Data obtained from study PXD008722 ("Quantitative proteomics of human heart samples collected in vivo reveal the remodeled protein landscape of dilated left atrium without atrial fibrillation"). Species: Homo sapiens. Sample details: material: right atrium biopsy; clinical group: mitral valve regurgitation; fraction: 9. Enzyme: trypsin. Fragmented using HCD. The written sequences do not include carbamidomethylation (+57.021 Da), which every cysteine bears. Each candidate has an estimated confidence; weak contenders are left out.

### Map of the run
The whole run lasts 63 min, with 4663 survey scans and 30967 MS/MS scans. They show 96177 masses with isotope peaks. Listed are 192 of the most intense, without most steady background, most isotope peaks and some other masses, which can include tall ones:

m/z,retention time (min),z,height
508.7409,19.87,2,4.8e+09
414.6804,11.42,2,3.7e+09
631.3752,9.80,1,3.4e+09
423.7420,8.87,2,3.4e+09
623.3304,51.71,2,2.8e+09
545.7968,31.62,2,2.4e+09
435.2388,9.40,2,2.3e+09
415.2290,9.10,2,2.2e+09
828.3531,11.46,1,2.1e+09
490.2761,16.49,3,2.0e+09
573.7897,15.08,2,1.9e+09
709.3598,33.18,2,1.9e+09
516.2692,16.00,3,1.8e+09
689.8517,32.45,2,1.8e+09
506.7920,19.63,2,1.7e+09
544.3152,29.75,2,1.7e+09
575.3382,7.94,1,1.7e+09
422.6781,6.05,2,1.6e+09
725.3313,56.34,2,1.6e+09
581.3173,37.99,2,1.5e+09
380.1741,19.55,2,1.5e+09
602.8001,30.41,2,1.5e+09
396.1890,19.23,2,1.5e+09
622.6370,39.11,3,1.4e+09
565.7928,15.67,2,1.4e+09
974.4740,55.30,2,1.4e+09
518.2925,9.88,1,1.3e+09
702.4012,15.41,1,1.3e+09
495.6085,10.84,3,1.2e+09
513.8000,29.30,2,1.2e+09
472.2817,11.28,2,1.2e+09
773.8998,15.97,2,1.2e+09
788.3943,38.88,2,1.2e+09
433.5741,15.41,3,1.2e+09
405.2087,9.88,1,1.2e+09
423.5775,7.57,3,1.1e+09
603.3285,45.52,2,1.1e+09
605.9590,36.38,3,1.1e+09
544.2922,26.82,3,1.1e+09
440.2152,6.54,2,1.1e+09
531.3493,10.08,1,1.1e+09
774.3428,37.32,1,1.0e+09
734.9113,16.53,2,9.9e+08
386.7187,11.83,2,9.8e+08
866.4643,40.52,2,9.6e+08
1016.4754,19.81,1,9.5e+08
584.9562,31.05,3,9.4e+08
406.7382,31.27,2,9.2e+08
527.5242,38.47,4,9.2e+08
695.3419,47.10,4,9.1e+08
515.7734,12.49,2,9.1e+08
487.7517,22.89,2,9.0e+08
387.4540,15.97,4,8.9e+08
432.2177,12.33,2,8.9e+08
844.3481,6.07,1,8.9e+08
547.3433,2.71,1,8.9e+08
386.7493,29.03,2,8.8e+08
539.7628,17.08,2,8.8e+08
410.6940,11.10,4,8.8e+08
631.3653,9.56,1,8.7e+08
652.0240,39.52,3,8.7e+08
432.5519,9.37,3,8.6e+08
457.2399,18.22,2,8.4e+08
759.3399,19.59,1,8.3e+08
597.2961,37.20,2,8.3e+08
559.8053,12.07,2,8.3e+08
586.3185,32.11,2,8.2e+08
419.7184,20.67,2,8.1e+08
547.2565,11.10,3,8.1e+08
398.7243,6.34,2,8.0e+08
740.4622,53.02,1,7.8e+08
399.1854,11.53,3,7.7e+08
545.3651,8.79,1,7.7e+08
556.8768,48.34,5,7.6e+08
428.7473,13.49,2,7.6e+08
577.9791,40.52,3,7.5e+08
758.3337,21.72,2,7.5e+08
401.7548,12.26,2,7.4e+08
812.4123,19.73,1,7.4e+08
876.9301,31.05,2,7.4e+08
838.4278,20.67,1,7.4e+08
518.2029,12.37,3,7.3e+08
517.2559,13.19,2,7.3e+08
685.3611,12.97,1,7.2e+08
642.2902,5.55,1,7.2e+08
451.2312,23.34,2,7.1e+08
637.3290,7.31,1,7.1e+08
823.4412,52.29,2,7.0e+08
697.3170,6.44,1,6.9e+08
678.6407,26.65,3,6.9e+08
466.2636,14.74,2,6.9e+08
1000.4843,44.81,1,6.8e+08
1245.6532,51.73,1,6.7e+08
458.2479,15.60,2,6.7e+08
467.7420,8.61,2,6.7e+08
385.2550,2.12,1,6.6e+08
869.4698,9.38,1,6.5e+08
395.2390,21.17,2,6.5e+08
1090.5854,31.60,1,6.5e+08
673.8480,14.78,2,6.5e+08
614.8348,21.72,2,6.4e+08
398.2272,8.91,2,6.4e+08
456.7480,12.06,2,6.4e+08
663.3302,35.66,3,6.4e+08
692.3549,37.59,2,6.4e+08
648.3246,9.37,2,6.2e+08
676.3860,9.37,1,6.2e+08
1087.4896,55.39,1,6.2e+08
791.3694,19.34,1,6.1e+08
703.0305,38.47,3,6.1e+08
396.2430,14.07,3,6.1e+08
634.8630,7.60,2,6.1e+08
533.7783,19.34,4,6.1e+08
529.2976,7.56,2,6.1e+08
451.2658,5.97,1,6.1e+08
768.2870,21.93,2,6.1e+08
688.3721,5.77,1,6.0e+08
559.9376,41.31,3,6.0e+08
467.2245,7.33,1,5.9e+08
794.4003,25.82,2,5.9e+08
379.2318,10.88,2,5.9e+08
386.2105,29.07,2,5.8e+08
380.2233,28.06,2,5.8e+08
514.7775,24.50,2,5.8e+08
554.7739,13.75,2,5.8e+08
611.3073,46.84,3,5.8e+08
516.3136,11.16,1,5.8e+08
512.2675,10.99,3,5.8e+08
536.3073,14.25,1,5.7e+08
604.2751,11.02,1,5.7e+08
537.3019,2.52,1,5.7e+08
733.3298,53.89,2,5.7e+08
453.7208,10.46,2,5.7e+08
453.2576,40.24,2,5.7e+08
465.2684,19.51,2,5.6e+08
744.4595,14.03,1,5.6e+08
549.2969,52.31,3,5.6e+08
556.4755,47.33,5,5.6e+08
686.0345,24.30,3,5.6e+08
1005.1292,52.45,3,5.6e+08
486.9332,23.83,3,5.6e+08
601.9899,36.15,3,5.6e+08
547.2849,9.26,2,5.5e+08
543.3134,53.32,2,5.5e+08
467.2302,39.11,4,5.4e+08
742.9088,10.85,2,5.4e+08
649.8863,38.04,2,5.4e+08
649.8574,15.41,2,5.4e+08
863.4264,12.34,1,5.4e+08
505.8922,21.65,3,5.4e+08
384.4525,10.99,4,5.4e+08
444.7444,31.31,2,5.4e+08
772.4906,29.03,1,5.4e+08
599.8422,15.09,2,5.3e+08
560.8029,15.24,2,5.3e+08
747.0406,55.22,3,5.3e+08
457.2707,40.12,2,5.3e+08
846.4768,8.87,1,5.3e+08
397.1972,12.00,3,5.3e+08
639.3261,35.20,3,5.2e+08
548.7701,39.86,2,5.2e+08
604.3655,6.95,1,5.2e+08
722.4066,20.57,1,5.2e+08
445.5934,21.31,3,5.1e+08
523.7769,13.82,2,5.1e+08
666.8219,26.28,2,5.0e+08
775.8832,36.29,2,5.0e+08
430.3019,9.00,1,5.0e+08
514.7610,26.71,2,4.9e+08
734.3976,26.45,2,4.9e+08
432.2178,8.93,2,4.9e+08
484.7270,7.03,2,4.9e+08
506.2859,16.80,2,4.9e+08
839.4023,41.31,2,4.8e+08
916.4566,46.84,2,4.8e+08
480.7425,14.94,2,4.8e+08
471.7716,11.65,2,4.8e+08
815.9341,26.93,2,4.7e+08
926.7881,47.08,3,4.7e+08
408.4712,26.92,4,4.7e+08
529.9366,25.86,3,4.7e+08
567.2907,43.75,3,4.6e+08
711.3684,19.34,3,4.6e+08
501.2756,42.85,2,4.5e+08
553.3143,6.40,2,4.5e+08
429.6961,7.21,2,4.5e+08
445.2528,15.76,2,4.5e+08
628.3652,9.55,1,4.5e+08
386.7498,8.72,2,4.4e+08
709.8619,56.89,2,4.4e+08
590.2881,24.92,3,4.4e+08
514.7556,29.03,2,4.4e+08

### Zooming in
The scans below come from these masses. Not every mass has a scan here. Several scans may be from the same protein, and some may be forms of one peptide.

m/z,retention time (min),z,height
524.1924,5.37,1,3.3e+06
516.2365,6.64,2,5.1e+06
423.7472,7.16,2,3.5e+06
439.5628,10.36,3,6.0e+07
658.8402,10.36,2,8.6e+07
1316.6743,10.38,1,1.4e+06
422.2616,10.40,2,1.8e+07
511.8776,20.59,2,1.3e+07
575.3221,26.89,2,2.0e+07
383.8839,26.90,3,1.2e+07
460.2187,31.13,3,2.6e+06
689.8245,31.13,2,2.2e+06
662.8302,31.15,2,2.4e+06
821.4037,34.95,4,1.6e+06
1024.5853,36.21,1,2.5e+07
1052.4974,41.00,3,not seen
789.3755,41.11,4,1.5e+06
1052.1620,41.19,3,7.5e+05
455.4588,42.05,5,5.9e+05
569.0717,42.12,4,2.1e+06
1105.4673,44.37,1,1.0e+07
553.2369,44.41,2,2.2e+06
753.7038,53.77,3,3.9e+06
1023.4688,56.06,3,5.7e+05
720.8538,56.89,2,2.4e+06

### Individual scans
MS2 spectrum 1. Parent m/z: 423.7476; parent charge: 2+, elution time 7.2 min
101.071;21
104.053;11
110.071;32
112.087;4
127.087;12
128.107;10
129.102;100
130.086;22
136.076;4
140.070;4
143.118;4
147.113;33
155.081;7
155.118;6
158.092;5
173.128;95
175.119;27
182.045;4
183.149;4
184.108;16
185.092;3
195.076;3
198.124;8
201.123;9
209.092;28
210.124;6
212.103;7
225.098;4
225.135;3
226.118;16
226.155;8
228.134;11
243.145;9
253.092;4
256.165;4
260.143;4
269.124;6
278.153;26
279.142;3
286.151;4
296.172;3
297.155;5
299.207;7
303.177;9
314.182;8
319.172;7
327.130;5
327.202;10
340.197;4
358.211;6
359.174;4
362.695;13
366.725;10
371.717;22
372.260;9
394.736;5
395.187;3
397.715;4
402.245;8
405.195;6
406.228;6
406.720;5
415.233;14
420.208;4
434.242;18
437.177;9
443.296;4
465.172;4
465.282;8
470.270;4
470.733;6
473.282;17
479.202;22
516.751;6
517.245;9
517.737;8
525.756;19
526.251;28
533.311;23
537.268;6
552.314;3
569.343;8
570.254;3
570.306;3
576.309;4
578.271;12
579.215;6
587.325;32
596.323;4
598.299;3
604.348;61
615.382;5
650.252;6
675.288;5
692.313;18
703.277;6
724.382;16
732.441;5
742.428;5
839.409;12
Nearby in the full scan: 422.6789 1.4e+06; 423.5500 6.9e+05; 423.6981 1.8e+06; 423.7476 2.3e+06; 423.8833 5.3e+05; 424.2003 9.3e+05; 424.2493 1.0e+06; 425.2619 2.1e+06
Fragment ions: {"147.113": "y1", "278.153": "y2", "434.242": "y4", "533.311": "y5", "604.348": "y6", "732.441": "y7", "366.725": "y7++", "243.145": "b2", "314.182": "b3", "470.270": "b5", "569.343": "b6", "129.102": "y1-H2O", "130.086": "y1-NH3", "260.143": "y2-H2O", "587.325": "y6-NH3", "358.211": "y7-NH3++", "225.135": "b2-H2O", "226.118": "b2-NH3", "296.172": "b3-H2O", "297.155": "b3-NH3", "198.124": "b4-H2O++", "552.314": "b6-NH3", "415.233": "precursor-NH3++", "228.134": "AVG internal", "256.165": "VGV internal", "299.207": "KAV internal", "327.202": "AVGV internal", "104.053": "imm M"}
Call: NKAVGVMK, 99%
Protein: Methionine aminopeptidase 1 (METAP1, P53582)
Probable co-eluting peptide: TVQTDHNAVQR, 3+, precursor 423.55. Ions: y1 175.119, b2 201.123, y2 303.177, y3 402.245, y4 473.282, y6 724.382, y7 839.409

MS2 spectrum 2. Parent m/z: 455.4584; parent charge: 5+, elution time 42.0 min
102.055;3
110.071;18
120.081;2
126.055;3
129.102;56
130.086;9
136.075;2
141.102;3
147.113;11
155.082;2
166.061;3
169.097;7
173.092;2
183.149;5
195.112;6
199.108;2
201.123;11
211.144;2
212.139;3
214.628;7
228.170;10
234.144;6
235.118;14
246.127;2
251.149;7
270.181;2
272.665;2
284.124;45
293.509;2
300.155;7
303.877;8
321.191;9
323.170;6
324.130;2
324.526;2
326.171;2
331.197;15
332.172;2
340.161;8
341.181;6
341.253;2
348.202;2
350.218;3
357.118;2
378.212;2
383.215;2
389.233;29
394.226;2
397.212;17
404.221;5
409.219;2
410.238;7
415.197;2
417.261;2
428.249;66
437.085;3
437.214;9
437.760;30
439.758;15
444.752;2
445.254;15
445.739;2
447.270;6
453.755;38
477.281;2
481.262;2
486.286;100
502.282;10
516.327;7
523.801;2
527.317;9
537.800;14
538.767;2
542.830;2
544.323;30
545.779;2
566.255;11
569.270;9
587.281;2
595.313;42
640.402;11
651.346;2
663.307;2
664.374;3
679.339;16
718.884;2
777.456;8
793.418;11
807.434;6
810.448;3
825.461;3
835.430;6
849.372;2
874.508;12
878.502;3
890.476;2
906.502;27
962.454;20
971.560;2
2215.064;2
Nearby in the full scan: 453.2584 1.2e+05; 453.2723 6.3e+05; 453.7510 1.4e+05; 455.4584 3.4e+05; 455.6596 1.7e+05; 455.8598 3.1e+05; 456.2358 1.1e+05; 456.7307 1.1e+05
Fragment ions: {"147.113": "y1", "234.144": "y2", "331.197": "y3", "428.249": "y4", "214.628": "y4++", "640.402": "y6", "777.456": "y7", "389.233": "y7++", "874.508": "y8", "437.760": "y8++", "971.560": "y9", "486.286": "y9++", "324.526": "y9+++", "542.830": "y10++", "228.170": "b2", "341.253": "b3", "527.317": "b5", "664.374": "b6", "793.418": "b7", "397.212": "b7++", "906.502": "b8", "453.755": "b8++", "502.282": "b9++", "537.800": "b10++", "595.313": "b11++", "129.102": "y1-H2O", "130.086": "y1-NH3", "410.238": "y4-H2O", "477.281": "y9-H2O++", "211.144": "b2-NH3", "444.752": "b8-H2O++", "878.502": "a8", "141.102": "PA-CO internal", "169.097": "PA internal", "195.112": "PP internal", "235.118": "PH internal", "251.149": "HL internal", "284.124": "PAD internal", "300.155": "LEG internal", "324.130": "EGH internal", "326.171": "DLP internal", "332.172": "PPH internal", "348.202": "PHL internal", "350.218": "HLV internal", "437.214": "LEGH internal", "445.254": "LPPH internal", "447.270": "PHLV internal", "544.323": "PPHLV internal", "102.055": "imm E", "110.071": "imm H"}
Call: VKLEGHELPADLPPHLVPPSK, 99%
Protein: EH domain-containing protein 1 (EHD1, Q9H4M9)

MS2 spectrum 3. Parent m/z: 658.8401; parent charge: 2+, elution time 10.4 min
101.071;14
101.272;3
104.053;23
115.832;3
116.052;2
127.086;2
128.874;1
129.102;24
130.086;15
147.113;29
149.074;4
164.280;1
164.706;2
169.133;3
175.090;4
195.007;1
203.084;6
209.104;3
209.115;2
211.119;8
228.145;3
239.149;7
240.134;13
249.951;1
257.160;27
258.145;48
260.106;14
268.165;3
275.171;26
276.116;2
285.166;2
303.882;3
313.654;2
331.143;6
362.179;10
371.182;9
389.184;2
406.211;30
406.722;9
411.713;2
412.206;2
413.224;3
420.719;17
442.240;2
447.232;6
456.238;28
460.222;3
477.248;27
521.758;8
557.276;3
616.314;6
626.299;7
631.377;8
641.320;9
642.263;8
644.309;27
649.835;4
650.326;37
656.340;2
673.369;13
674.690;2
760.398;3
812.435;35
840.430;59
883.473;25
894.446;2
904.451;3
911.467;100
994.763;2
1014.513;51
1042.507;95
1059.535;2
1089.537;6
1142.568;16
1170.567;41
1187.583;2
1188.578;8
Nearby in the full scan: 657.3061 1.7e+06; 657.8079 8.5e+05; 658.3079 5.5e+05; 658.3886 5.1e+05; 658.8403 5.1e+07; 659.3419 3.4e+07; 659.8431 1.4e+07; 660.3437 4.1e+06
Fragment ions: {"147.113": "y1", "275.171": "y2", "406.211": "y3", "477.248": "y4", "673.369": "y6", "760.398": "y7", "904.451": "y9", "1089.537": "y11", "228.145": "b2", "285.166": "b3", "413.224": "b4", "557.276": "b6", "644.309": "b7", "371.182": "b8++", "840.430": "b9", "420.719": "b9++", "911.467": "b10", "456.238": "b10++", "1042.507": "b11", "521.758": "b11++", "1170.567": "b12", "129.102": "y1-H2O", "130.086": "y1-NH3", "257.160": "y2-H2O", "258.145": "y2-NH3", "389.184": "y3-NH3", "460.222": "y4-NH3", "656.340": "y6-NH3", "211.119": "b2-NH3", "626.299": "b7-H2O", "313.654": "b7-H2O++", "362.179": "b8-H2O++", "411.713": "b9-H2O++", "412.206": "b9-NH3++", "894.446": "b10-NH3", "447.232": "b10-H2O++", "616.314": "a7", "812.435": "a9", "883.473": "a10", "1014.513": "a11", "1142.568": "a12", "649.835": "precursor-H2O++", "650.326": "precursor-NH3++", "175.090": "AM-CO internal", "203.084": "AM internal", "260.106": "MQ internal", "268.165": "PVA internal", "331.143": "AMQ internal", "101.071": "imm Q", "104.053": "imm M"}
Call: ARGQGSSPVAMQK, 99%
Protein: Vinculin (VCL, P18206)

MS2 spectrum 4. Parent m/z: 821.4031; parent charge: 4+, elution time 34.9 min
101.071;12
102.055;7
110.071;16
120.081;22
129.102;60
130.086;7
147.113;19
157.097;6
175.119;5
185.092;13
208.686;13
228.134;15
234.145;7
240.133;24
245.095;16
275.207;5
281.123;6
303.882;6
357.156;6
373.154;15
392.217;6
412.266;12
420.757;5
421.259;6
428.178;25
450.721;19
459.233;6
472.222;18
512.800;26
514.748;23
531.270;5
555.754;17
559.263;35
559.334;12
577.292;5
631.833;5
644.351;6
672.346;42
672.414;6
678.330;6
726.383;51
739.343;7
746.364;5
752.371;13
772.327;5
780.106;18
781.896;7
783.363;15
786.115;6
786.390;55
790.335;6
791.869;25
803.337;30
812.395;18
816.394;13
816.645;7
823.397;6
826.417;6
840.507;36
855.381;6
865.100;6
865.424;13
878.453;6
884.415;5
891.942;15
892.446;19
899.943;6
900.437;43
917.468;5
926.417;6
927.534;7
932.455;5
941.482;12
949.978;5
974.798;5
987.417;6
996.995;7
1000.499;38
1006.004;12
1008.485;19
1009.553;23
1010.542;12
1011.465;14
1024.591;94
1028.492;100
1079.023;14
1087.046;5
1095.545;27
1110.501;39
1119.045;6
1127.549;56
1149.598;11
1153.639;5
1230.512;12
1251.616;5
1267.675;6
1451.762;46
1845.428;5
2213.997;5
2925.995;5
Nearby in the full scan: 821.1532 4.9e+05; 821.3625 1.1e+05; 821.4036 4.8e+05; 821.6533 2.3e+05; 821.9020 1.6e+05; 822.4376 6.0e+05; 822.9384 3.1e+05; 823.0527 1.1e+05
Fragment ions: {"147.113": "y1", "275.207": "y2", "412.266": "y3", "559.334": "y4", "672.414": "y5", "840.507": "y7", "420.757": "y7++", "927.534": "y8", "1024.591": "y9", "512.800": "y9++", "1153.639": "y10", "1267.675": "y11", "1451.762": "y13", "726.383": "y13++", "826.417": "y15++", "891.942": "y16++", "941.482": "y17++", "1079.023": "y19++", "1127.549": "y20++", "559.263": "b5", "672.346": "b6", "786.390": "b7", "900.437": "b8", "450.721": "b8++", "1028.492": "b9", "514.748": "b9++", "129.102": "y1-H2O", "130.086": "y1-NH3", "781.896": "y14-H2O++", "996.995": "y18-NH3++", "1095.545": "y20-CH4SO++", "1119.045": "y20-NH3++", "1011.465": "b9-NH3", "531.270": "a5", "644.351": "a6", "1000.499": "a9", "816.645": "precursor-H2O++++", "157.097": "PS-CO internal", "185.092": "PS internal", "228.134": "LN internal", "245.095": "PM[+15.9949] internal", "373.154": "QPM[+15.9949] internal", "428.178": "EPSN internal", "472.222": "PM[+15.9949]QV internal", "101.071": "imm Q", "102.055": "imm E", "110.071": "imm H", "120.081": "imm F", "421.259": "y7++ isotope", "892.446": "y16++ isotope"}
Call: MREAALNNQPM[+15.9949]QVMAEPSNEPSPALFHKK selected as M+1, 85%; alternatively MREAALNNQPMQVM[+15.9949]AEPSNEPSPALFHKK selected as M+1, 10%
These differ only in where the modification sits.
Protein: Histone-lysine N-methyltransferase SMYD1 (SMYD1, Q8NB12)

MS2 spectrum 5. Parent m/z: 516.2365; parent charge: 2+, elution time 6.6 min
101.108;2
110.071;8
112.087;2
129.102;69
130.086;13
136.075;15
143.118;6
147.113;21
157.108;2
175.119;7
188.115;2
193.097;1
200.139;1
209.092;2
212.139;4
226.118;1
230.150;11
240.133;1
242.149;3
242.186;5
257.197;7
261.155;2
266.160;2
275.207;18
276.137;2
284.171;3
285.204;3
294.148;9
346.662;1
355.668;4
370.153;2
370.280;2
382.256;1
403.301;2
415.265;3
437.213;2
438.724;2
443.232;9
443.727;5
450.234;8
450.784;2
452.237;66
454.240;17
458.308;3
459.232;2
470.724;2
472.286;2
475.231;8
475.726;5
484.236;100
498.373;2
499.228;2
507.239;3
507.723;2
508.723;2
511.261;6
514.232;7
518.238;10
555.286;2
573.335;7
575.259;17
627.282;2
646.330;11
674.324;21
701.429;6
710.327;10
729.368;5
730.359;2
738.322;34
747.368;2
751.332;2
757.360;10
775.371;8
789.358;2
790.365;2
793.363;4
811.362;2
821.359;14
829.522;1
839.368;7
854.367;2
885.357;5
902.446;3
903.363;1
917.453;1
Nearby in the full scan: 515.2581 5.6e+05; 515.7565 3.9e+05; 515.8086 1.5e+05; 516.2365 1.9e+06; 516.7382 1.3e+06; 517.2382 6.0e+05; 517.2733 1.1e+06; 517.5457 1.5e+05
Fragment ions: {"147.113": "y1", "294.148": "y2", "514.232": "y4", "518.238": "b4", "575.259": "b5", "738.322": "b6", "885.357": "b7", "129.102": "y1-H2O", "130.086": "y1-NH3", "230.150": "y2-CH4SO", "276.137": "y2-H2O", "450.234": "y4-CH4SO", "811.362": "y7-CH4SO", "454.240": "b4-CH4SO", "511.261": "b5-CH4SO", "674.324": "b6-CH4SO", "821.359": "b7-CH4SO", "710.327": "a6", "484.236": "precursor-CH4SO++", "507.723": "precursor-NH3++", "101.108": "imm K", "112.087": "imm R-NH3", "136.075": "imm Y"}
Call: RM[+15.9949]VDGYM[+15.9949]K, 99%
Protein: Histone-lysine N-methyltransferase SMYD1 (SMYD1, Q8NB12)

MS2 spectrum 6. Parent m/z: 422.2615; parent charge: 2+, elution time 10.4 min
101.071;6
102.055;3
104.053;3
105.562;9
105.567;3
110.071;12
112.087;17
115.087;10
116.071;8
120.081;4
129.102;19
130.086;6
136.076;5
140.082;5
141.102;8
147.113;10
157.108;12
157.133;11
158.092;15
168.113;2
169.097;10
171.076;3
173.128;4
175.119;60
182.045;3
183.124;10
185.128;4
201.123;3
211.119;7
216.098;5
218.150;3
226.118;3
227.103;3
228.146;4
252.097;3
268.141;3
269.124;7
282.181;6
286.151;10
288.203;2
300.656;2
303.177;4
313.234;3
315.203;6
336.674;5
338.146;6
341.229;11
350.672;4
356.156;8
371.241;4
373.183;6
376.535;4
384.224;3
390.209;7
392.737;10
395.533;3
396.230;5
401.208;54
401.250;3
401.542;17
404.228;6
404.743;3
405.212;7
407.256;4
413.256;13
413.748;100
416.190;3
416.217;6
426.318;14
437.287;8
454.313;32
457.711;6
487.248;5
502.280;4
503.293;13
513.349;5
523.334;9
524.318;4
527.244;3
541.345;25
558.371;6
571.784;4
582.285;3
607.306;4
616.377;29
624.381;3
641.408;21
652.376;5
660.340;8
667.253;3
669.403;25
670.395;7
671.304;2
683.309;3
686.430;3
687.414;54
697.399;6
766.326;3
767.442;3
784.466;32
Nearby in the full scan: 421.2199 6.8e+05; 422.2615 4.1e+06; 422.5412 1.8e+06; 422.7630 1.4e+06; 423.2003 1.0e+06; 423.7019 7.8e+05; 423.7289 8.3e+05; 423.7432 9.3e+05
Fragment ions: {"175.119": "y1", "303.177": "y2", "390.209": "y3", "503.293": "y4", "616.377": "y5", "687.414": "y6", "228.146": "b2", "341.229": "b3", "454.313": "b4", "541.345": "b5", "669.403": "b6", "157.108": "y1-H2O", "158.092": "y1-NH3", "286.151": "y2-NH3", "373.183": "y3-NH3", "211.119": "b2-NH3", "437.287": "b4-NH3", "523.334": "b5-H2O", "524.318": "b5-NH3", "652.376": "b6-NH3", "313.234": "a3", "426.318": "a4", "513.349": "a5", "641.408": "a6", "413.256": "precursor-H2O++", "413.748": "precursor-NH3++", "157.133": "AL-CO internal", "173.128": "LS-CO internal", "185.128": "AL internal", "201.123": "LS internal", "216.098": "SQ internal", "101.071": "imm Q", "112.087": "imm R-NH3"}
Call: RALLSQR, 99%
Protein: Trans-2,3-enoyl-CoA reductase-like (TECRL, Q5HYJ1)

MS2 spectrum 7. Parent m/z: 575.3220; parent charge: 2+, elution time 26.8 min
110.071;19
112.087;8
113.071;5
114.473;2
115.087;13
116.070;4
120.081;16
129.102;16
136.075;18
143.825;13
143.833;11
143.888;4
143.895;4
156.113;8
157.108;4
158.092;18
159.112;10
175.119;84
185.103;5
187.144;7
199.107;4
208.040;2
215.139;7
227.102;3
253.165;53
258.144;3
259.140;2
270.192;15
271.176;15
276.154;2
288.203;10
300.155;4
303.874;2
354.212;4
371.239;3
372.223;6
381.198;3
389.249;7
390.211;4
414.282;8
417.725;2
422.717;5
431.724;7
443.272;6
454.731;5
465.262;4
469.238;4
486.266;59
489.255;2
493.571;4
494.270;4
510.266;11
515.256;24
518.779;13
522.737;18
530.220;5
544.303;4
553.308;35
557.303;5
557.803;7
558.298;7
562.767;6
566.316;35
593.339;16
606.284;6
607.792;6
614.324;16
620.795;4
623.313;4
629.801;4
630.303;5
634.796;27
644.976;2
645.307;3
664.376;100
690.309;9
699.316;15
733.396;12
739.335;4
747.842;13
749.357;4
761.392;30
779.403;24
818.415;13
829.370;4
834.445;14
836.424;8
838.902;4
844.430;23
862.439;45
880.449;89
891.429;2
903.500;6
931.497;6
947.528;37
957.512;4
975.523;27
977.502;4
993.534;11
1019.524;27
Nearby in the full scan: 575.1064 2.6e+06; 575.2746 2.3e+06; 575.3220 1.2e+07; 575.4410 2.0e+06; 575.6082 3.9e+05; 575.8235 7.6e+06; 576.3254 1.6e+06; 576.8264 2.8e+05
Fragment ions: {"175.119": "y1", "288.203": "y2", "389.249": "y3", "593.339": "y5", "664.376": "y6", "779.403": "y7", "880.449": "y8", "518.779": "y9++", "270.192": "b2", "371.239": "b3", "486.266": "b4", "557.303": "b5", "614.324": "b6", "761.392": "b7", "381.198": "b7++", "862.439": "b8", "431.724": "b8++", "975.523": "b9", "157.108": "y1-H2O", "158.092": "y1-NH3", "271.176": "y2-NH3", "372.223": "y3-NH3", "1019.524": "y9-NH3", "510.266": "y9-NH3++", "253.165": "b2-NH3", "354.212": "b3-NH3", "469.238": "b4-NH3", "844.430": "b8-H2O", "422.717": "b8-H2O++", "957.512": "b9-H2O", "733.396": "a7", "834.445": "a8", "947.528": "a9", "566.316": "precursor-H2O++", "187.144": "TL-CO internal", "215.139": "TL internal", "112.087": "imm R-NH3", "120.081": "imm F"}
Call: IRTDAGFTLR, 99%
Protein: Vinculin (VCL, P18206)

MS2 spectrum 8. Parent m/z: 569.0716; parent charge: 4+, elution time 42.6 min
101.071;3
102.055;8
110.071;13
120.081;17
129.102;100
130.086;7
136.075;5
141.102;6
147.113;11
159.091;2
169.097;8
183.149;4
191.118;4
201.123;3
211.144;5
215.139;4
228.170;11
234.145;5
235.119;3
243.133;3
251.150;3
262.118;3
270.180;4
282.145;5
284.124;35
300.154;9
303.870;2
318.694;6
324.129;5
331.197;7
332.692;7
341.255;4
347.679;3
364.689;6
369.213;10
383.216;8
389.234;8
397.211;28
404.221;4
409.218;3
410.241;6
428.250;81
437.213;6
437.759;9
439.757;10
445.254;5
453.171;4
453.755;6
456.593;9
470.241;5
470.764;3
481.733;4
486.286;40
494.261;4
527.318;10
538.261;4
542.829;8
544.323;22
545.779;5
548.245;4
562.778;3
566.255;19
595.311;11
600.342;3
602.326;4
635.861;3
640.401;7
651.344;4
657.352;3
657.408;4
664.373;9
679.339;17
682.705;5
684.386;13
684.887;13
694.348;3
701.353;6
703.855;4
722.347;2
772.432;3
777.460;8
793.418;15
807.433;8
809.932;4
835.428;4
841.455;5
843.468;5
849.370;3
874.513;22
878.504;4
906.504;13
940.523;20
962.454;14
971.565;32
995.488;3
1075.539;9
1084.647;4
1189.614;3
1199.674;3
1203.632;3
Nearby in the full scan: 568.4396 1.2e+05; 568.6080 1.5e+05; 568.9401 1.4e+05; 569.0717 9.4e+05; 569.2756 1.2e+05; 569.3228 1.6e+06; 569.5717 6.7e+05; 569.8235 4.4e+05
Same neutral mass as scan 2, at another charge. Recurring here: scan 2's y6, y7, y7++, y8, y8++, y9, y9++ and y10++.
Fragment ions: {"147.113": "y1", "234.145": "y2", "331.197": "y3", "428.250": "y4", "640.401": "y6", "777.460": "y7", "389.234": "y7++", "874.513": "y8", "437.759": "y8++", "971.565": "y9", "486.286": "y9++", "1084.647": "y10", "542.829": "y10++", "1199.674": "y11", "600.342": "y11++", "635.861": "y12++", "684.386": "y13++", "456.593": "y13+++", "682.705": "y19+++", "228.170": "b2", "341.255": "b3", "527.318": "b5", "664.373": "b6", "332.692": "b6++", "793.418": "b7", "397.211": "b7++", "906.504": "b8", "453.755": "b8++", "1189.614": "b11", "595.311": "b11++", "129.102": "y1-H2O", "130.086": "y1-NH3", "410.241": "y4-H2O", "211.144": "b2-NH3", "878.504": "a8", "141.102": "PA-CO internal", "169.097": "PA internal", "215.139": "LE-CO internal", "235.119": "PH internal", "243.133": "LE internal", "251.150": "HL internal", "282.145": "PPS internal", "284.124": "PAD internal", "300.154": "LEG internal", "324.129": "EGH internal", "437.213": "LEGH internal", "445.254": "LPPH internal", "453.171": "EGHE internal", "494.261": "PADLP internal", "544.323": "PPHLV internal", "102.055": "imm E", "110.071": "imm H", "684.887": "y13++ isotope"}
Call: VKLEGHELPADLPPHLVPPSK, 99%
Protein: EH domain-containing protein 1 (EHD1, Q9H4M9)

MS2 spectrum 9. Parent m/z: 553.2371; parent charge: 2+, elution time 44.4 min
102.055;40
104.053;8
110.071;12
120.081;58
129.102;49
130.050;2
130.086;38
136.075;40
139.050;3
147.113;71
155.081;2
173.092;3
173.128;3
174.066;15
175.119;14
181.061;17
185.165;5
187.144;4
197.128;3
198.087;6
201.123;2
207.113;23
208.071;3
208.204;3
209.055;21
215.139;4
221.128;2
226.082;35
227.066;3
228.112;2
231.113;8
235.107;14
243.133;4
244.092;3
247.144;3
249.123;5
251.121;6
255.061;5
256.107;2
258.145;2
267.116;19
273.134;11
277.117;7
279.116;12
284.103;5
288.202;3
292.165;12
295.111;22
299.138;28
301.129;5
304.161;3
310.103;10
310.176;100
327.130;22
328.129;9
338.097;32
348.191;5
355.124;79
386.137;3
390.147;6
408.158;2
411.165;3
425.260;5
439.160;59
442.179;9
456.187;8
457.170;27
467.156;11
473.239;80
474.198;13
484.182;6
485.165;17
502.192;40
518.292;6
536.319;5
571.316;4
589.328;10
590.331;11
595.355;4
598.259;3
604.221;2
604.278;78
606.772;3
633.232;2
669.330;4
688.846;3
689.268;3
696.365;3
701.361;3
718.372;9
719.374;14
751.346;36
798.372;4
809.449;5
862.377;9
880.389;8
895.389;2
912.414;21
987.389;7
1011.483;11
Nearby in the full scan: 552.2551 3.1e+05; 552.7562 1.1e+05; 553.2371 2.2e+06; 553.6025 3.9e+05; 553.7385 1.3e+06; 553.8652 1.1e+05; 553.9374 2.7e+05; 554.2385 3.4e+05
Fragment ions: {"147.113": "y1", "310.176": "y2", "473.239": "y3", "604.278": "y4", "751.346": "y5", "880.389": "y6", "226.082": "b2", "355.124": "b3", "502.192": "b4", "633.232": "b5", "129.102": "y1-H2O", "130.086": "y1-NH3", "292.165": "y2-H2O", "862.377": "y6-H2O", "208.071": "b2-H2O", "209.055": "b2-NH3", "338.097": "b3-NH3", "484.182": "b4-H2O", "485.165": "b4-NH3", "198.087": "a2", "327.130": "a3", "474.198": "a4", "244.092": "NE internal", "249.123": "EF-CO internal", "251.121": "FM-CO internal", "267.116": "MY-CO internal", "277.117": "EF internal", "279.116": "FM internal", "295.111": "MY internal", "390.147": "EFM-H2O internal", "408.158": "EFM internal", "442.179": "FMY internal", "102.055": "imm E", "104.053": "imm M", "120.081": "imm F", "136.075": "imm Y"}
Call: [-17.0265]-QNEFMYYK, 99%
Protein: Histone-lysine N-methyltransferase SMYD1 (SMYD1, Q8NB12)

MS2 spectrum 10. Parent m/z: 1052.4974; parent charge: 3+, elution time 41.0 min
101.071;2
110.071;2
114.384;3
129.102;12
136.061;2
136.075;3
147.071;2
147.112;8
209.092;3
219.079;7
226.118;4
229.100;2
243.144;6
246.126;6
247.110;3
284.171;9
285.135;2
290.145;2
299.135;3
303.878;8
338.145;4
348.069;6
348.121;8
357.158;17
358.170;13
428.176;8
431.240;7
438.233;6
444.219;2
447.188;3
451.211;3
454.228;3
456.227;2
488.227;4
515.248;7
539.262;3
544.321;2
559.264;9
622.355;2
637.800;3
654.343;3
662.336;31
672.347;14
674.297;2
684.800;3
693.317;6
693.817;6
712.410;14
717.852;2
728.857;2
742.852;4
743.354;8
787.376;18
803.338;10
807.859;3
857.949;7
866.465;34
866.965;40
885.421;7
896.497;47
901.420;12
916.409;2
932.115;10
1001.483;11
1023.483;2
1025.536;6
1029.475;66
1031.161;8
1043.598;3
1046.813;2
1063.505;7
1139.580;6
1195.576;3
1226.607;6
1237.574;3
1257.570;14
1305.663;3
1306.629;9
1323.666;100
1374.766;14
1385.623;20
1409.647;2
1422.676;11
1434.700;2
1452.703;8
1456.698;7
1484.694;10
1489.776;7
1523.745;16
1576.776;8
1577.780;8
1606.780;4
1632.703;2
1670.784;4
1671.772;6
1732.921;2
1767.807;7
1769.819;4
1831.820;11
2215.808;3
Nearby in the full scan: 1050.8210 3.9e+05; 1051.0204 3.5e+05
Fragment ions: {"147.112": "y1", "284.171": "y2", "431.240": "y3", "544.321": "y4", "712.410": "y6", "896.497": "y8", "1025.536": "y9", "1139.580": "y10", "1226.607": "y11", "1323.666": "y12", "662.336": "y12++", "1452.703": "y13", "1523.745": "y14", "1670.784": "y15", "885.421": "y16++", "1063.505": "y19++", "488.227": "b4", "559.264": "b5", "672.347": "b6", "787.376": "b7", "901.420": "b8", "451.211": "b8++", "1029.475": "b9", "1257.570": "b11", "1385.623": "b12", "693.317": "b12++", "1484.694": "b13", "742.852": "b13++", "1831.820": "b16", "916.409": "b16++", "129.102": "y1-H2O", "1305.663": "y12-H2O", "1306.629": "y12-NH3", "1434.700": "y13-H2O", "717.852": "y13-H2O++", "1606.780": "y15-CH4SO", "654.343": "b6-H2O", "684.800": "b12-NH3++", "807.859": "b14-NH3++", "1767.807": "b16-CH4SO", "1001.483": "a9", "1456.698": "a13", "219.079": "M[+15.9949]A internal", "226.118": "QP internal", "229.100": "PM internal", "247.110": "VM[+15.9949] internal", "285.135": "FH internal", "299.135": "PSN internal", "348.121": "M[+15.9949]AE internal", "357.158": "QPM internal", "428.176": "EPSN internal", "447.188": "VM[+15.9949]AE internal", "456.227": "PMQV internal", "674.297": "PMQVM[+15.9949]A internal", "101.071": "imm Q", "110.071": "imm H", "693.817": "b12++ isotope", "743.354": "b13++ isotope"}
Call: MREAALN[+0.9840]NQPMQVM[+15.9949]AEPSNEPSPALFHK selected as M+1, 85%; alternatively none of these, 15%
Protein: Histone-lysine N-methyltransferase SMYD1 (SMYD1, Q8NB12)

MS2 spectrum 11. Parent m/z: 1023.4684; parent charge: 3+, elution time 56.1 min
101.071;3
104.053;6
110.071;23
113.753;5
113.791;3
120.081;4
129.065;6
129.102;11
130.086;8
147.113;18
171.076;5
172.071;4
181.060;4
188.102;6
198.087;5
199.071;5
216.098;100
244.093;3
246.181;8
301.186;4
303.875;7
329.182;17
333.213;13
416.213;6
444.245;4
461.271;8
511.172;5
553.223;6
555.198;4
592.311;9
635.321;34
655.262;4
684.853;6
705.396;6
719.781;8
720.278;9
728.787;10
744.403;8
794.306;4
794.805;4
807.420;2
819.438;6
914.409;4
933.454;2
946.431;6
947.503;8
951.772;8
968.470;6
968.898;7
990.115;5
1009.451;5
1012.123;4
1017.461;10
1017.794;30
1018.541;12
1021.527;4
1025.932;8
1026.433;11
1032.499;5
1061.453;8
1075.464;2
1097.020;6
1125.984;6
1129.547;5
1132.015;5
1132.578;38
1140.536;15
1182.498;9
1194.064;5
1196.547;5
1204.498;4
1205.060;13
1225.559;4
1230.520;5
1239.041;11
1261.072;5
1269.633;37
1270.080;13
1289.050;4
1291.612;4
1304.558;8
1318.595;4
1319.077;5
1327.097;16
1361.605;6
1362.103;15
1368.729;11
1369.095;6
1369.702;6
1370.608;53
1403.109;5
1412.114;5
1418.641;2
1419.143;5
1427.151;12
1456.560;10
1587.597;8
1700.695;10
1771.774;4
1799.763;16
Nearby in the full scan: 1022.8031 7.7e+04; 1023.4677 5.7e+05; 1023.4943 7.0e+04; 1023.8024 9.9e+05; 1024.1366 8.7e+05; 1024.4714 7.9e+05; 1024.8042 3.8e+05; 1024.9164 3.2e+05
Fragment ions: {"147.113": "y1", "246.181": "y2", "333.213": "y3", "461.271": "y4", "592.311": "y5", "705.396": "y6", "819.438": "y7", "947.503": "y8", "1018.541": "y9", "1132.578": "y10", "1269.633": "y11", "635.321": "y11++", "684.853": "y12++", "968.470": "y17++", "1032.499": "y18++", "1097.020": "y19++", "1140.536": "y20++", "1205.060": "y21++", "1327.097": "y23++", "1370.608": "y24++", "1427.151": "y25++", "951.772": "y25+++", "216.098": "b2", "329.182": "b3", "416.213": "b4", "1204.498": "b11", "1456.560": "b13", "1587.597": "b14", "1700.695": "b15", "1799.763": "b16", "1025.932": "b18++", "1061.453": "b19++", "1182.498": "b21++", "1239.041": "b22++", "1304.558": "b23++", "1412.114": "b25++", "129.102": "y1-H2O", "130.086": "y1-NH3", "444.245": "y4-NH3", "1132.015": "y20-NH3++", "1196.547": "y21-NH3++", "1261.072": "y22-NH3++", "1361.605": "y24-H2O++", "1362.103": "y24-NH3++", "1418.641": "y25-NH3++", "198.087": "b2-H2O", "199.071": "b2-NH3", "1230.520": "b22-NH3++", "1403.109": "b25-H2O++", "188.102": "a2", "301.186": "a3", "1771.774": "a16", "1017.461": "precursor-H2O+++", "1017.794": "precursor-NH3+++", "101.071": "imm Q", "104.053": "imm M", "110.071": "imm H", "1026.433": "b18++ isotope", "1419.143": "y25-NH3++ isotope"}
Call: TNISDEESEQATEMLVHNAQNLMQSVK plus a sodium ion in place of a proton (+21.982 Da), site not determined, 90%
Protein: Vinculin (VCL, P18206)

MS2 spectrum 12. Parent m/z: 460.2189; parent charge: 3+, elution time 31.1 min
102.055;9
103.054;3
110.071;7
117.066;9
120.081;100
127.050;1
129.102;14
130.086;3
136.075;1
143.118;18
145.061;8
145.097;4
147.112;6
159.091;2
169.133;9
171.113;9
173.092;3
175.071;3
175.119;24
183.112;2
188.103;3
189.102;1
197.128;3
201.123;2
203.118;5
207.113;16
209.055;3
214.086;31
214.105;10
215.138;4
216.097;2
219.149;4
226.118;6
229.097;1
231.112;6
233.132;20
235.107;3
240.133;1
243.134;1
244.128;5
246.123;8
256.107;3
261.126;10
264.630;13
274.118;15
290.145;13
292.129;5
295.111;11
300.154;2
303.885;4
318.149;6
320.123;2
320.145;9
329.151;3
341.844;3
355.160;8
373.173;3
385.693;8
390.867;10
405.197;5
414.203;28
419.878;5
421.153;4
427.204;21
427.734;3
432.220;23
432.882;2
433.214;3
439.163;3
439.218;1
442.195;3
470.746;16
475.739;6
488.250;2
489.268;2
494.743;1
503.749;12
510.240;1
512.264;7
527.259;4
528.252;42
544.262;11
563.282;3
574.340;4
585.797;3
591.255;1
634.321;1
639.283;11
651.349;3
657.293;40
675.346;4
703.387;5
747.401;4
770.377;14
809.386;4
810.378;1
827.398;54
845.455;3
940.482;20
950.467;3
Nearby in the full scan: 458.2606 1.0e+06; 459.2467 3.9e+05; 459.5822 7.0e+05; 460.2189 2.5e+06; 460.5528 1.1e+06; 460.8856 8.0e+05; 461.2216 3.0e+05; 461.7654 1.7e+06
Fragment ions: {"175.119": "y1", "290.145": "y2", "427.204": "y3", "214.105": "y3++", "528.252": "y4", "264.630": "y4++", "657.293": "y5", "329.151": "y5++", "770.377": "y6", "385.693": "y6++", "827.398": "y7", "414.203": "y7++", "940.482": "y8", "470.746": "y8++", "544.262": "y9++", "145.061": "b2", "292.129": "b3", "439.163": "b4", "510.240": "y4-H2O", "639.283": "y5-H2O", "320.145": "y5-H2O++", "809.386": "y7-H2O", "810.378": "y7-NH3", "405.197": "y7-H2O++", "512.264": "y9-CH4SO++", "127.050": "b2-H2O", "274.118": "b3-H2O", "421.153": "b4-H2O", "488.250": "b5-CH4SO", "591.255": "b6-H2O", "117.066": "a2", "143.118": "LG-CO internal", "171.113": "LG internal", "207.113": "SF-CO internal", "215.138": "LE-CO internal", "233.132": "M[+15.9949]L-CO internal", "235.107": "SF internal", "243.134": "LE internal", "261.126": "M[+15.9949]L internal", "295.111": "FM[+15.9949] internal", "300.154": "GLE internal", "318.149": "M[+15.9949]LG internal", "102.055": "imm E", "110.071": "imm H", "120.081": "imm F"}
Call: GSFM[+15.9949]LGLETHDR, 99%
Protein: COP9 signalosome complex subunit 5 (COPS5, Q92905)

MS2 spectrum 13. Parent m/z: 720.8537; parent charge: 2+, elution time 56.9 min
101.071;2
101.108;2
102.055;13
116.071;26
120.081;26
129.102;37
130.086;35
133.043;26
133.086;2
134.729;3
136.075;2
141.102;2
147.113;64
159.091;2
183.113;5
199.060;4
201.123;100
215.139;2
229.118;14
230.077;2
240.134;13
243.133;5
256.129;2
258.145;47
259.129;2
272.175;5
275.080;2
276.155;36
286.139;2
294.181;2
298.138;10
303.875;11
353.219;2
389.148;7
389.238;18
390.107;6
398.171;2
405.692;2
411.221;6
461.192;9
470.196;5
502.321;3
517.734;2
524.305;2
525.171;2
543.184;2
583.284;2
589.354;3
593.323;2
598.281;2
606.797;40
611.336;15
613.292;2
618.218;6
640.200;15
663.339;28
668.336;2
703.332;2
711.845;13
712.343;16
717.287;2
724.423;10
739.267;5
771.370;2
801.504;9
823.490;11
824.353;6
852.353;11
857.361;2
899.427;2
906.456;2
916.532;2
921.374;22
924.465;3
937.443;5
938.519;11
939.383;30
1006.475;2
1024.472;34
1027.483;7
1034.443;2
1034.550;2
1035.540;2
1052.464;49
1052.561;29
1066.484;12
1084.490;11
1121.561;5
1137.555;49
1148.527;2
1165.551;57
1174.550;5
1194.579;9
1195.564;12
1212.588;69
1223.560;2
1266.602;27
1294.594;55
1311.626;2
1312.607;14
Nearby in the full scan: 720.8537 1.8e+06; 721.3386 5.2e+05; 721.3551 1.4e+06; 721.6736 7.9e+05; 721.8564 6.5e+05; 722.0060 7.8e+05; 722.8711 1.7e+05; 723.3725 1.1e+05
Fragment ions: {"147.113": "y1", "276.155": "y2", "389.238": "y3", "502.321": "y4", "589.354": "y5", "801.504": "y7", "938.519": "y8", "1052.561": "y9", "1212.588": "y10", "606.797": "y10++", "663.339": "y11++", "229.118": "b2", "389.148": "b3", "640.200": "b5", "739.267": "b6", "852.353": "b7", "939.383": "b8", "1052.464": "b9", "1165.551": "b10", "1294.594": "b11", "129.102": "y1-H2O", "130.086": "y1-NH3", "258.145": "y2-H2O", "259.129": "y2-NH3", "1034.550": "y9-H2O", "1035.540": "y9-NH3", "1194.579": "y10-H2O", "1195.564": "y10-NH3", "598.281": "y10-NH3++", "921.374": "b8-H2O", "1148.527": "b10-NH3", "201.123": "a2", "824.353": "a7", "1024.472": "a9", "1137.555": "a10", "1266.602": "a11", "711.845": "precursor-H2O++", "712.343": "precursor-NH3++", "215.139": "LE-CO internal", "243.133": "LE internal", "275.080": "CN internal", "525.171": "ICND[+21.9819] internal", "101.108": "imm K", "102.055": "imm E", "133.043": "imm C(cam)"}
Call: DICNDVLSLLEK with a sodium ion in place of a proton (+21.982 Da) (unlocalised), 90%
Protein: 14-3-3 protein zeta/delta (YWHAZ, P63104)

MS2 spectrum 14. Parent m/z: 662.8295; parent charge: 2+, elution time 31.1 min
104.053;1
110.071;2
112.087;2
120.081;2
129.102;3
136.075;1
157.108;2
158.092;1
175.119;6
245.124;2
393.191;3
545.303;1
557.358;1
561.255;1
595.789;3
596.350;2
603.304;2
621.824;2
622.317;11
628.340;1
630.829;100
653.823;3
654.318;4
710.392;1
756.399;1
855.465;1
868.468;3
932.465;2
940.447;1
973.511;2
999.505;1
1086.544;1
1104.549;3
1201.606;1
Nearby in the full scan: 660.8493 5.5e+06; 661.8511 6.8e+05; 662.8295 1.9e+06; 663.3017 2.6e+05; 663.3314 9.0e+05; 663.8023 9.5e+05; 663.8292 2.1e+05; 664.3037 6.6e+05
Fragment ions: {"175.119": "y1", "393.191": "y3", "932.465": "b8", "157.108": "y1-H2O", "158.092": "y1-NH3", "245.124": "y2-NH3", "973.511": "y9-CH4SO", "1104.549": "y10-CH4SO", "868.468": "b8-CH4SO", "999.505": "b9-CH4SO", "1086.544": "b10-CH4SO", "630.829": "precursor-CH4SO++", "653.823": "precursor-H2O++", "654.318": "precursor-NH3++", "104.053": "imm M", "112.087": "imm R-NH3"}
Call: RMALLM[+15.9949]AEMSR, 40%; alternatively RM[+15.9949]ALLMAEMSR, 20%; alternatively none of these, 40%
These differ only in where the modification sits.
Protein: Vinculin (VCL, P18206), if the peptide is right

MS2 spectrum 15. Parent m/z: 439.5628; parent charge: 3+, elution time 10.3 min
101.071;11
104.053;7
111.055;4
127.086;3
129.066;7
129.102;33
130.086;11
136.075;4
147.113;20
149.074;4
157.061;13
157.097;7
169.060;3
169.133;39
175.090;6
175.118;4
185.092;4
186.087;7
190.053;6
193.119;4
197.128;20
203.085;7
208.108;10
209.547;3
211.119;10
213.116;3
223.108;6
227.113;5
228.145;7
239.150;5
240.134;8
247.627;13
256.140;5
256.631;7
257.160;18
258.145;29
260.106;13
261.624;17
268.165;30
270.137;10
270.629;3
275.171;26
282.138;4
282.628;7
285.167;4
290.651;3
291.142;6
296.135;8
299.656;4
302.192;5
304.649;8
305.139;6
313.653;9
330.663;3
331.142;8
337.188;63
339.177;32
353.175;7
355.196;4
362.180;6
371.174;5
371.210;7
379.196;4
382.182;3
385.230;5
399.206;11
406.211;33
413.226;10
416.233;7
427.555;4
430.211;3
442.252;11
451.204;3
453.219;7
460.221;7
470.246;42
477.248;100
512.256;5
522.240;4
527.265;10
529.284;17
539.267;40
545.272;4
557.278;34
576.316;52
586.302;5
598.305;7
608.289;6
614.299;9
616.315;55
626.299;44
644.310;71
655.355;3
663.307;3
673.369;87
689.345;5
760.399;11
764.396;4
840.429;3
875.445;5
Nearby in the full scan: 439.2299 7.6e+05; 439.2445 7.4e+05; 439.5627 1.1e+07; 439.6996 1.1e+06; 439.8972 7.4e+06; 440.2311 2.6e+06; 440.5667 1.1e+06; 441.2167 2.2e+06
Same neutral mass as scan 3, at another charge and at about the same time. Shared peaks include that scan's b7, b9, y1, y2, y3, y4, y6 and y7.
Fragment ions: {"147.113": "y1", "275.171": "y2", "406.211": "y3", "477.248": "y4", "576.316": "y5", "673.369": "y6", "337.188": "y6++", "760.399": "y7", "545.272": "y11++", "228.145": "b2", "285.167": "b3", "413.226": "b4", "470.246": "b5", "557.278": "b6", "644.310": "b7", "840.429": "b9", "129.102": "y1-H2O", "130.086": "y1-NH3", "257.160": "y2-H2O", "258.145": "y2-NH3", "460.221": "y4-NH3", "211.119": "b2-NH3", "453.219": "b5-NH3", "227.113": "b5-NH3++", "539.267": "b6-H2O", "270.137": "b6-H2O++", "270.629": "b6-NH3++", "626.299": "b7-H2O", "313.653": "b7-H2O++", "362.180": "b8-H2O++", "385.230": "a4", "442.252": "a5", "529.284": "a6", "616.315": "a7", "157.097": "SP-CO internal", "169.133": "PV-CO internal", "175.090": "AM-CO internal", "185.092": "SP internal", "186.087": "GQ internal", "197.128": "PV internal", "203.085": "AM internal", "260.106": "MQ internal", "268.165": "PVA internal", "331.142": "AMQ internal", "355.196": "SPVA internal", "399.206": "RGQG internal", "430.211": "VAMQ internal", "527.265": "PVAMQ internal", "101.071": "imm Q", "104.053": "imm M"}
Call: ARGQGSSPVAMQK, 99%
Protein: Vinculin (VCL, P18206)

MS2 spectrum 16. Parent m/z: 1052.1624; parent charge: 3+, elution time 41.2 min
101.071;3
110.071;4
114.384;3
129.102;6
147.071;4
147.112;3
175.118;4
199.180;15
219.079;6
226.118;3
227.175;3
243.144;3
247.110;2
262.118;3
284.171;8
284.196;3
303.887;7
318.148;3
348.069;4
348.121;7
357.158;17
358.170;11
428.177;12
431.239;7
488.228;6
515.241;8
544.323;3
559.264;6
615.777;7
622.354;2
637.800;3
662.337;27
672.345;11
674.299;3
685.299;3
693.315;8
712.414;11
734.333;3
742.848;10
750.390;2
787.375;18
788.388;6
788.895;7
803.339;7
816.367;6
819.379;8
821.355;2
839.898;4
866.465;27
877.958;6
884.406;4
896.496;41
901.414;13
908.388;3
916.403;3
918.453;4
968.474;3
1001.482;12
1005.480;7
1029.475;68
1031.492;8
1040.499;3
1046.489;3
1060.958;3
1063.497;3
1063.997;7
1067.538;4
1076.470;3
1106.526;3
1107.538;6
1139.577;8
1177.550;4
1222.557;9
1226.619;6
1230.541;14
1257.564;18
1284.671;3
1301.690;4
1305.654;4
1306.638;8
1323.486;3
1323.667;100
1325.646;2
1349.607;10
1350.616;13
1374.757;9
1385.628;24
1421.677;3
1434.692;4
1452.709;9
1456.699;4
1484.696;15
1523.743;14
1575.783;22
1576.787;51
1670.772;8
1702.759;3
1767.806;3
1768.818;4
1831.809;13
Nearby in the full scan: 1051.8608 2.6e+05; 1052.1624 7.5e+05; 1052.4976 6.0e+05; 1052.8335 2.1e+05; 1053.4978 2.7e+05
Fragment ions: {"147.112": "y1", "284.171": "y2", "431.239": "y3", "544.323": "y4", "712.414": "y6", "896.496": "y8", "1139.577": "y10", "1226.619": "y11", "1323.667": "y12", "662.337": "y12++", "1452.709": "y13", "1523.743": "y14", "1670.772": "y15", "1063.497": "y19++", "488.228": "b4", "559.264": "b5", "672.345": "b6", "787.375": "b7", "901.414": "b8", "1029.475": "b9", "515.241": "b9++", "1257.564": "b11", "1385.628": "b12", "693.315": "b12++", "1484.696": "b13", "742.848": "b13++", "816.367": "b14++", "1702.759": "b15", "1831.809": "b16", "916.403": "b16++", "129.102": "y1-H2O", "1305.654": "y12-H2O", "1306.638": "y12-NH3", "1434.692": "y13-H2O", "734.333": "b13-NH3++", "1767.806": "b16-CH4SO", "1001.482": "a9", "1456.699": "a13", "1046.489": "precursor-NH3+++", "219.079": "M[+15.9949]A internal", "226.118": "QP internal", "247.110": "VM[+15.9949] internal", "318.148": "VM[+15.9949]A internal", "348.121": "M[+15.9949]AE internal", "357.158": "QPM internal", "428.177": "EPSN internal", "674.299": "PMQVM[+15.9949]A internal", "101.071": "imm Q", "110.071": "imm H", "1063.997": "y19++ isotope", "1768.818": "b16-CH4SO isotope"}
Call: MREAALN[+0.9840]NQPMQVM[+15.9949]AEPSNEPSPALFHK, 95%
Protein: Histone-lysine N-methyltransferase SMYD1 (SMYD1, Q8NB12)

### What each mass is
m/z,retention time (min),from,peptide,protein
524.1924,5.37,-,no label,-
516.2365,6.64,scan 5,RM[+15.9949]VDGYM[+15.9949]K,SMYD1
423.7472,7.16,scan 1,NKAVGVMK,METAP1
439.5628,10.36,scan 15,ARGQGSSPVAMQK,VCL
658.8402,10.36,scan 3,ARGQGSSPVAMQK,VCL
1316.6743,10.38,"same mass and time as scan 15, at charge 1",ARGQGSSPVAMQK,VCL
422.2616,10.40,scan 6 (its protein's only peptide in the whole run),RALLSQR,TECRL (rests on one peptide)
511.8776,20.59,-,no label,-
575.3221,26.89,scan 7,IRTDAGFTLR,VCL
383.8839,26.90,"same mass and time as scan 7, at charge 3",IRTDAGFTLR,VCL
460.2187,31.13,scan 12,GSFM[+15.9949]LGLETHDR,COPS5
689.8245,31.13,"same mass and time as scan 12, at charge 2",GSFM[+15.9949]LGLETHDR,COPS5
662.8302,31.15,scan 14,RMALLM[+15.9949]AEMSR (only a guess),"VCL, if the peptide is right"
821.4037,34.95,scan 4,MREAALNNQPM[+15.9949]QVMAEPSNEPSPALFHKK selected as M+1 (site uncertain),SMYD1
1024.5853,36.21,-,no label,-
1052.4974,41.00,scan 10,MREAALN[+0.9840]NQPMQVM[+15.9949]AEPSNEPSPALFHK selected as M+1,SMYD1
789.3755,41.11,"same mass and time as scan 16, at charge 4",MREAALN[+0.9840]NQPMQVM[+15.9949]AEPSNEPSPALFHK,SMYD1
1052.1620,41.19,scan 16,MREAALN[+0.9840]NQPMQVM[+15.9949]AEPSNEPSPALFHK,SMYD1
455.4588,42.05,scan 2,VKLEGHELPADLPPHLVPPSK,EHD1
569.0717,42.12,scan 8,VKLEGHELPADLPPHLVPPSK,EHD1
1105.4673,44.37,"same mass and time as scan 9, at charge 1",[-17.0265]-QNEFMYYK,SMYD1
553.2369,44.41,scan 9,[-17.0265]-QNEFMYYK,SMYD1
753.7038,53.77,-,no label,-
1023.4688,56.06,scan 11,TNISDEESEQATEMLVHNAQNLMQSVK with a sodium ion in place of a proton (+21.982 Da); the site is not settled,VCL
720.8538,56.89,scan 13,"DICNDVLSLLEK and a sodium ion in place of a proton (+21.982 Da), position not fixed by the fragments",YWHAZ

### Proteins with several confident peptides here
- Scans 3, 7, 11 and 15: 3 peptides of Vinculin (VCL, P18206). These scans cover residues 340-352, 1077-1103 and 1116-1125 of its 1134 residues. Scan 14 may belong here too.
- Scans 4, 5, 9, 10 and 16: 4 peptides of Histone-lysine N-methyltransferase SMYD1 (SMYD1, Q8NB12). These scans cover residues 376-383 and 453-489 of its 490 residues.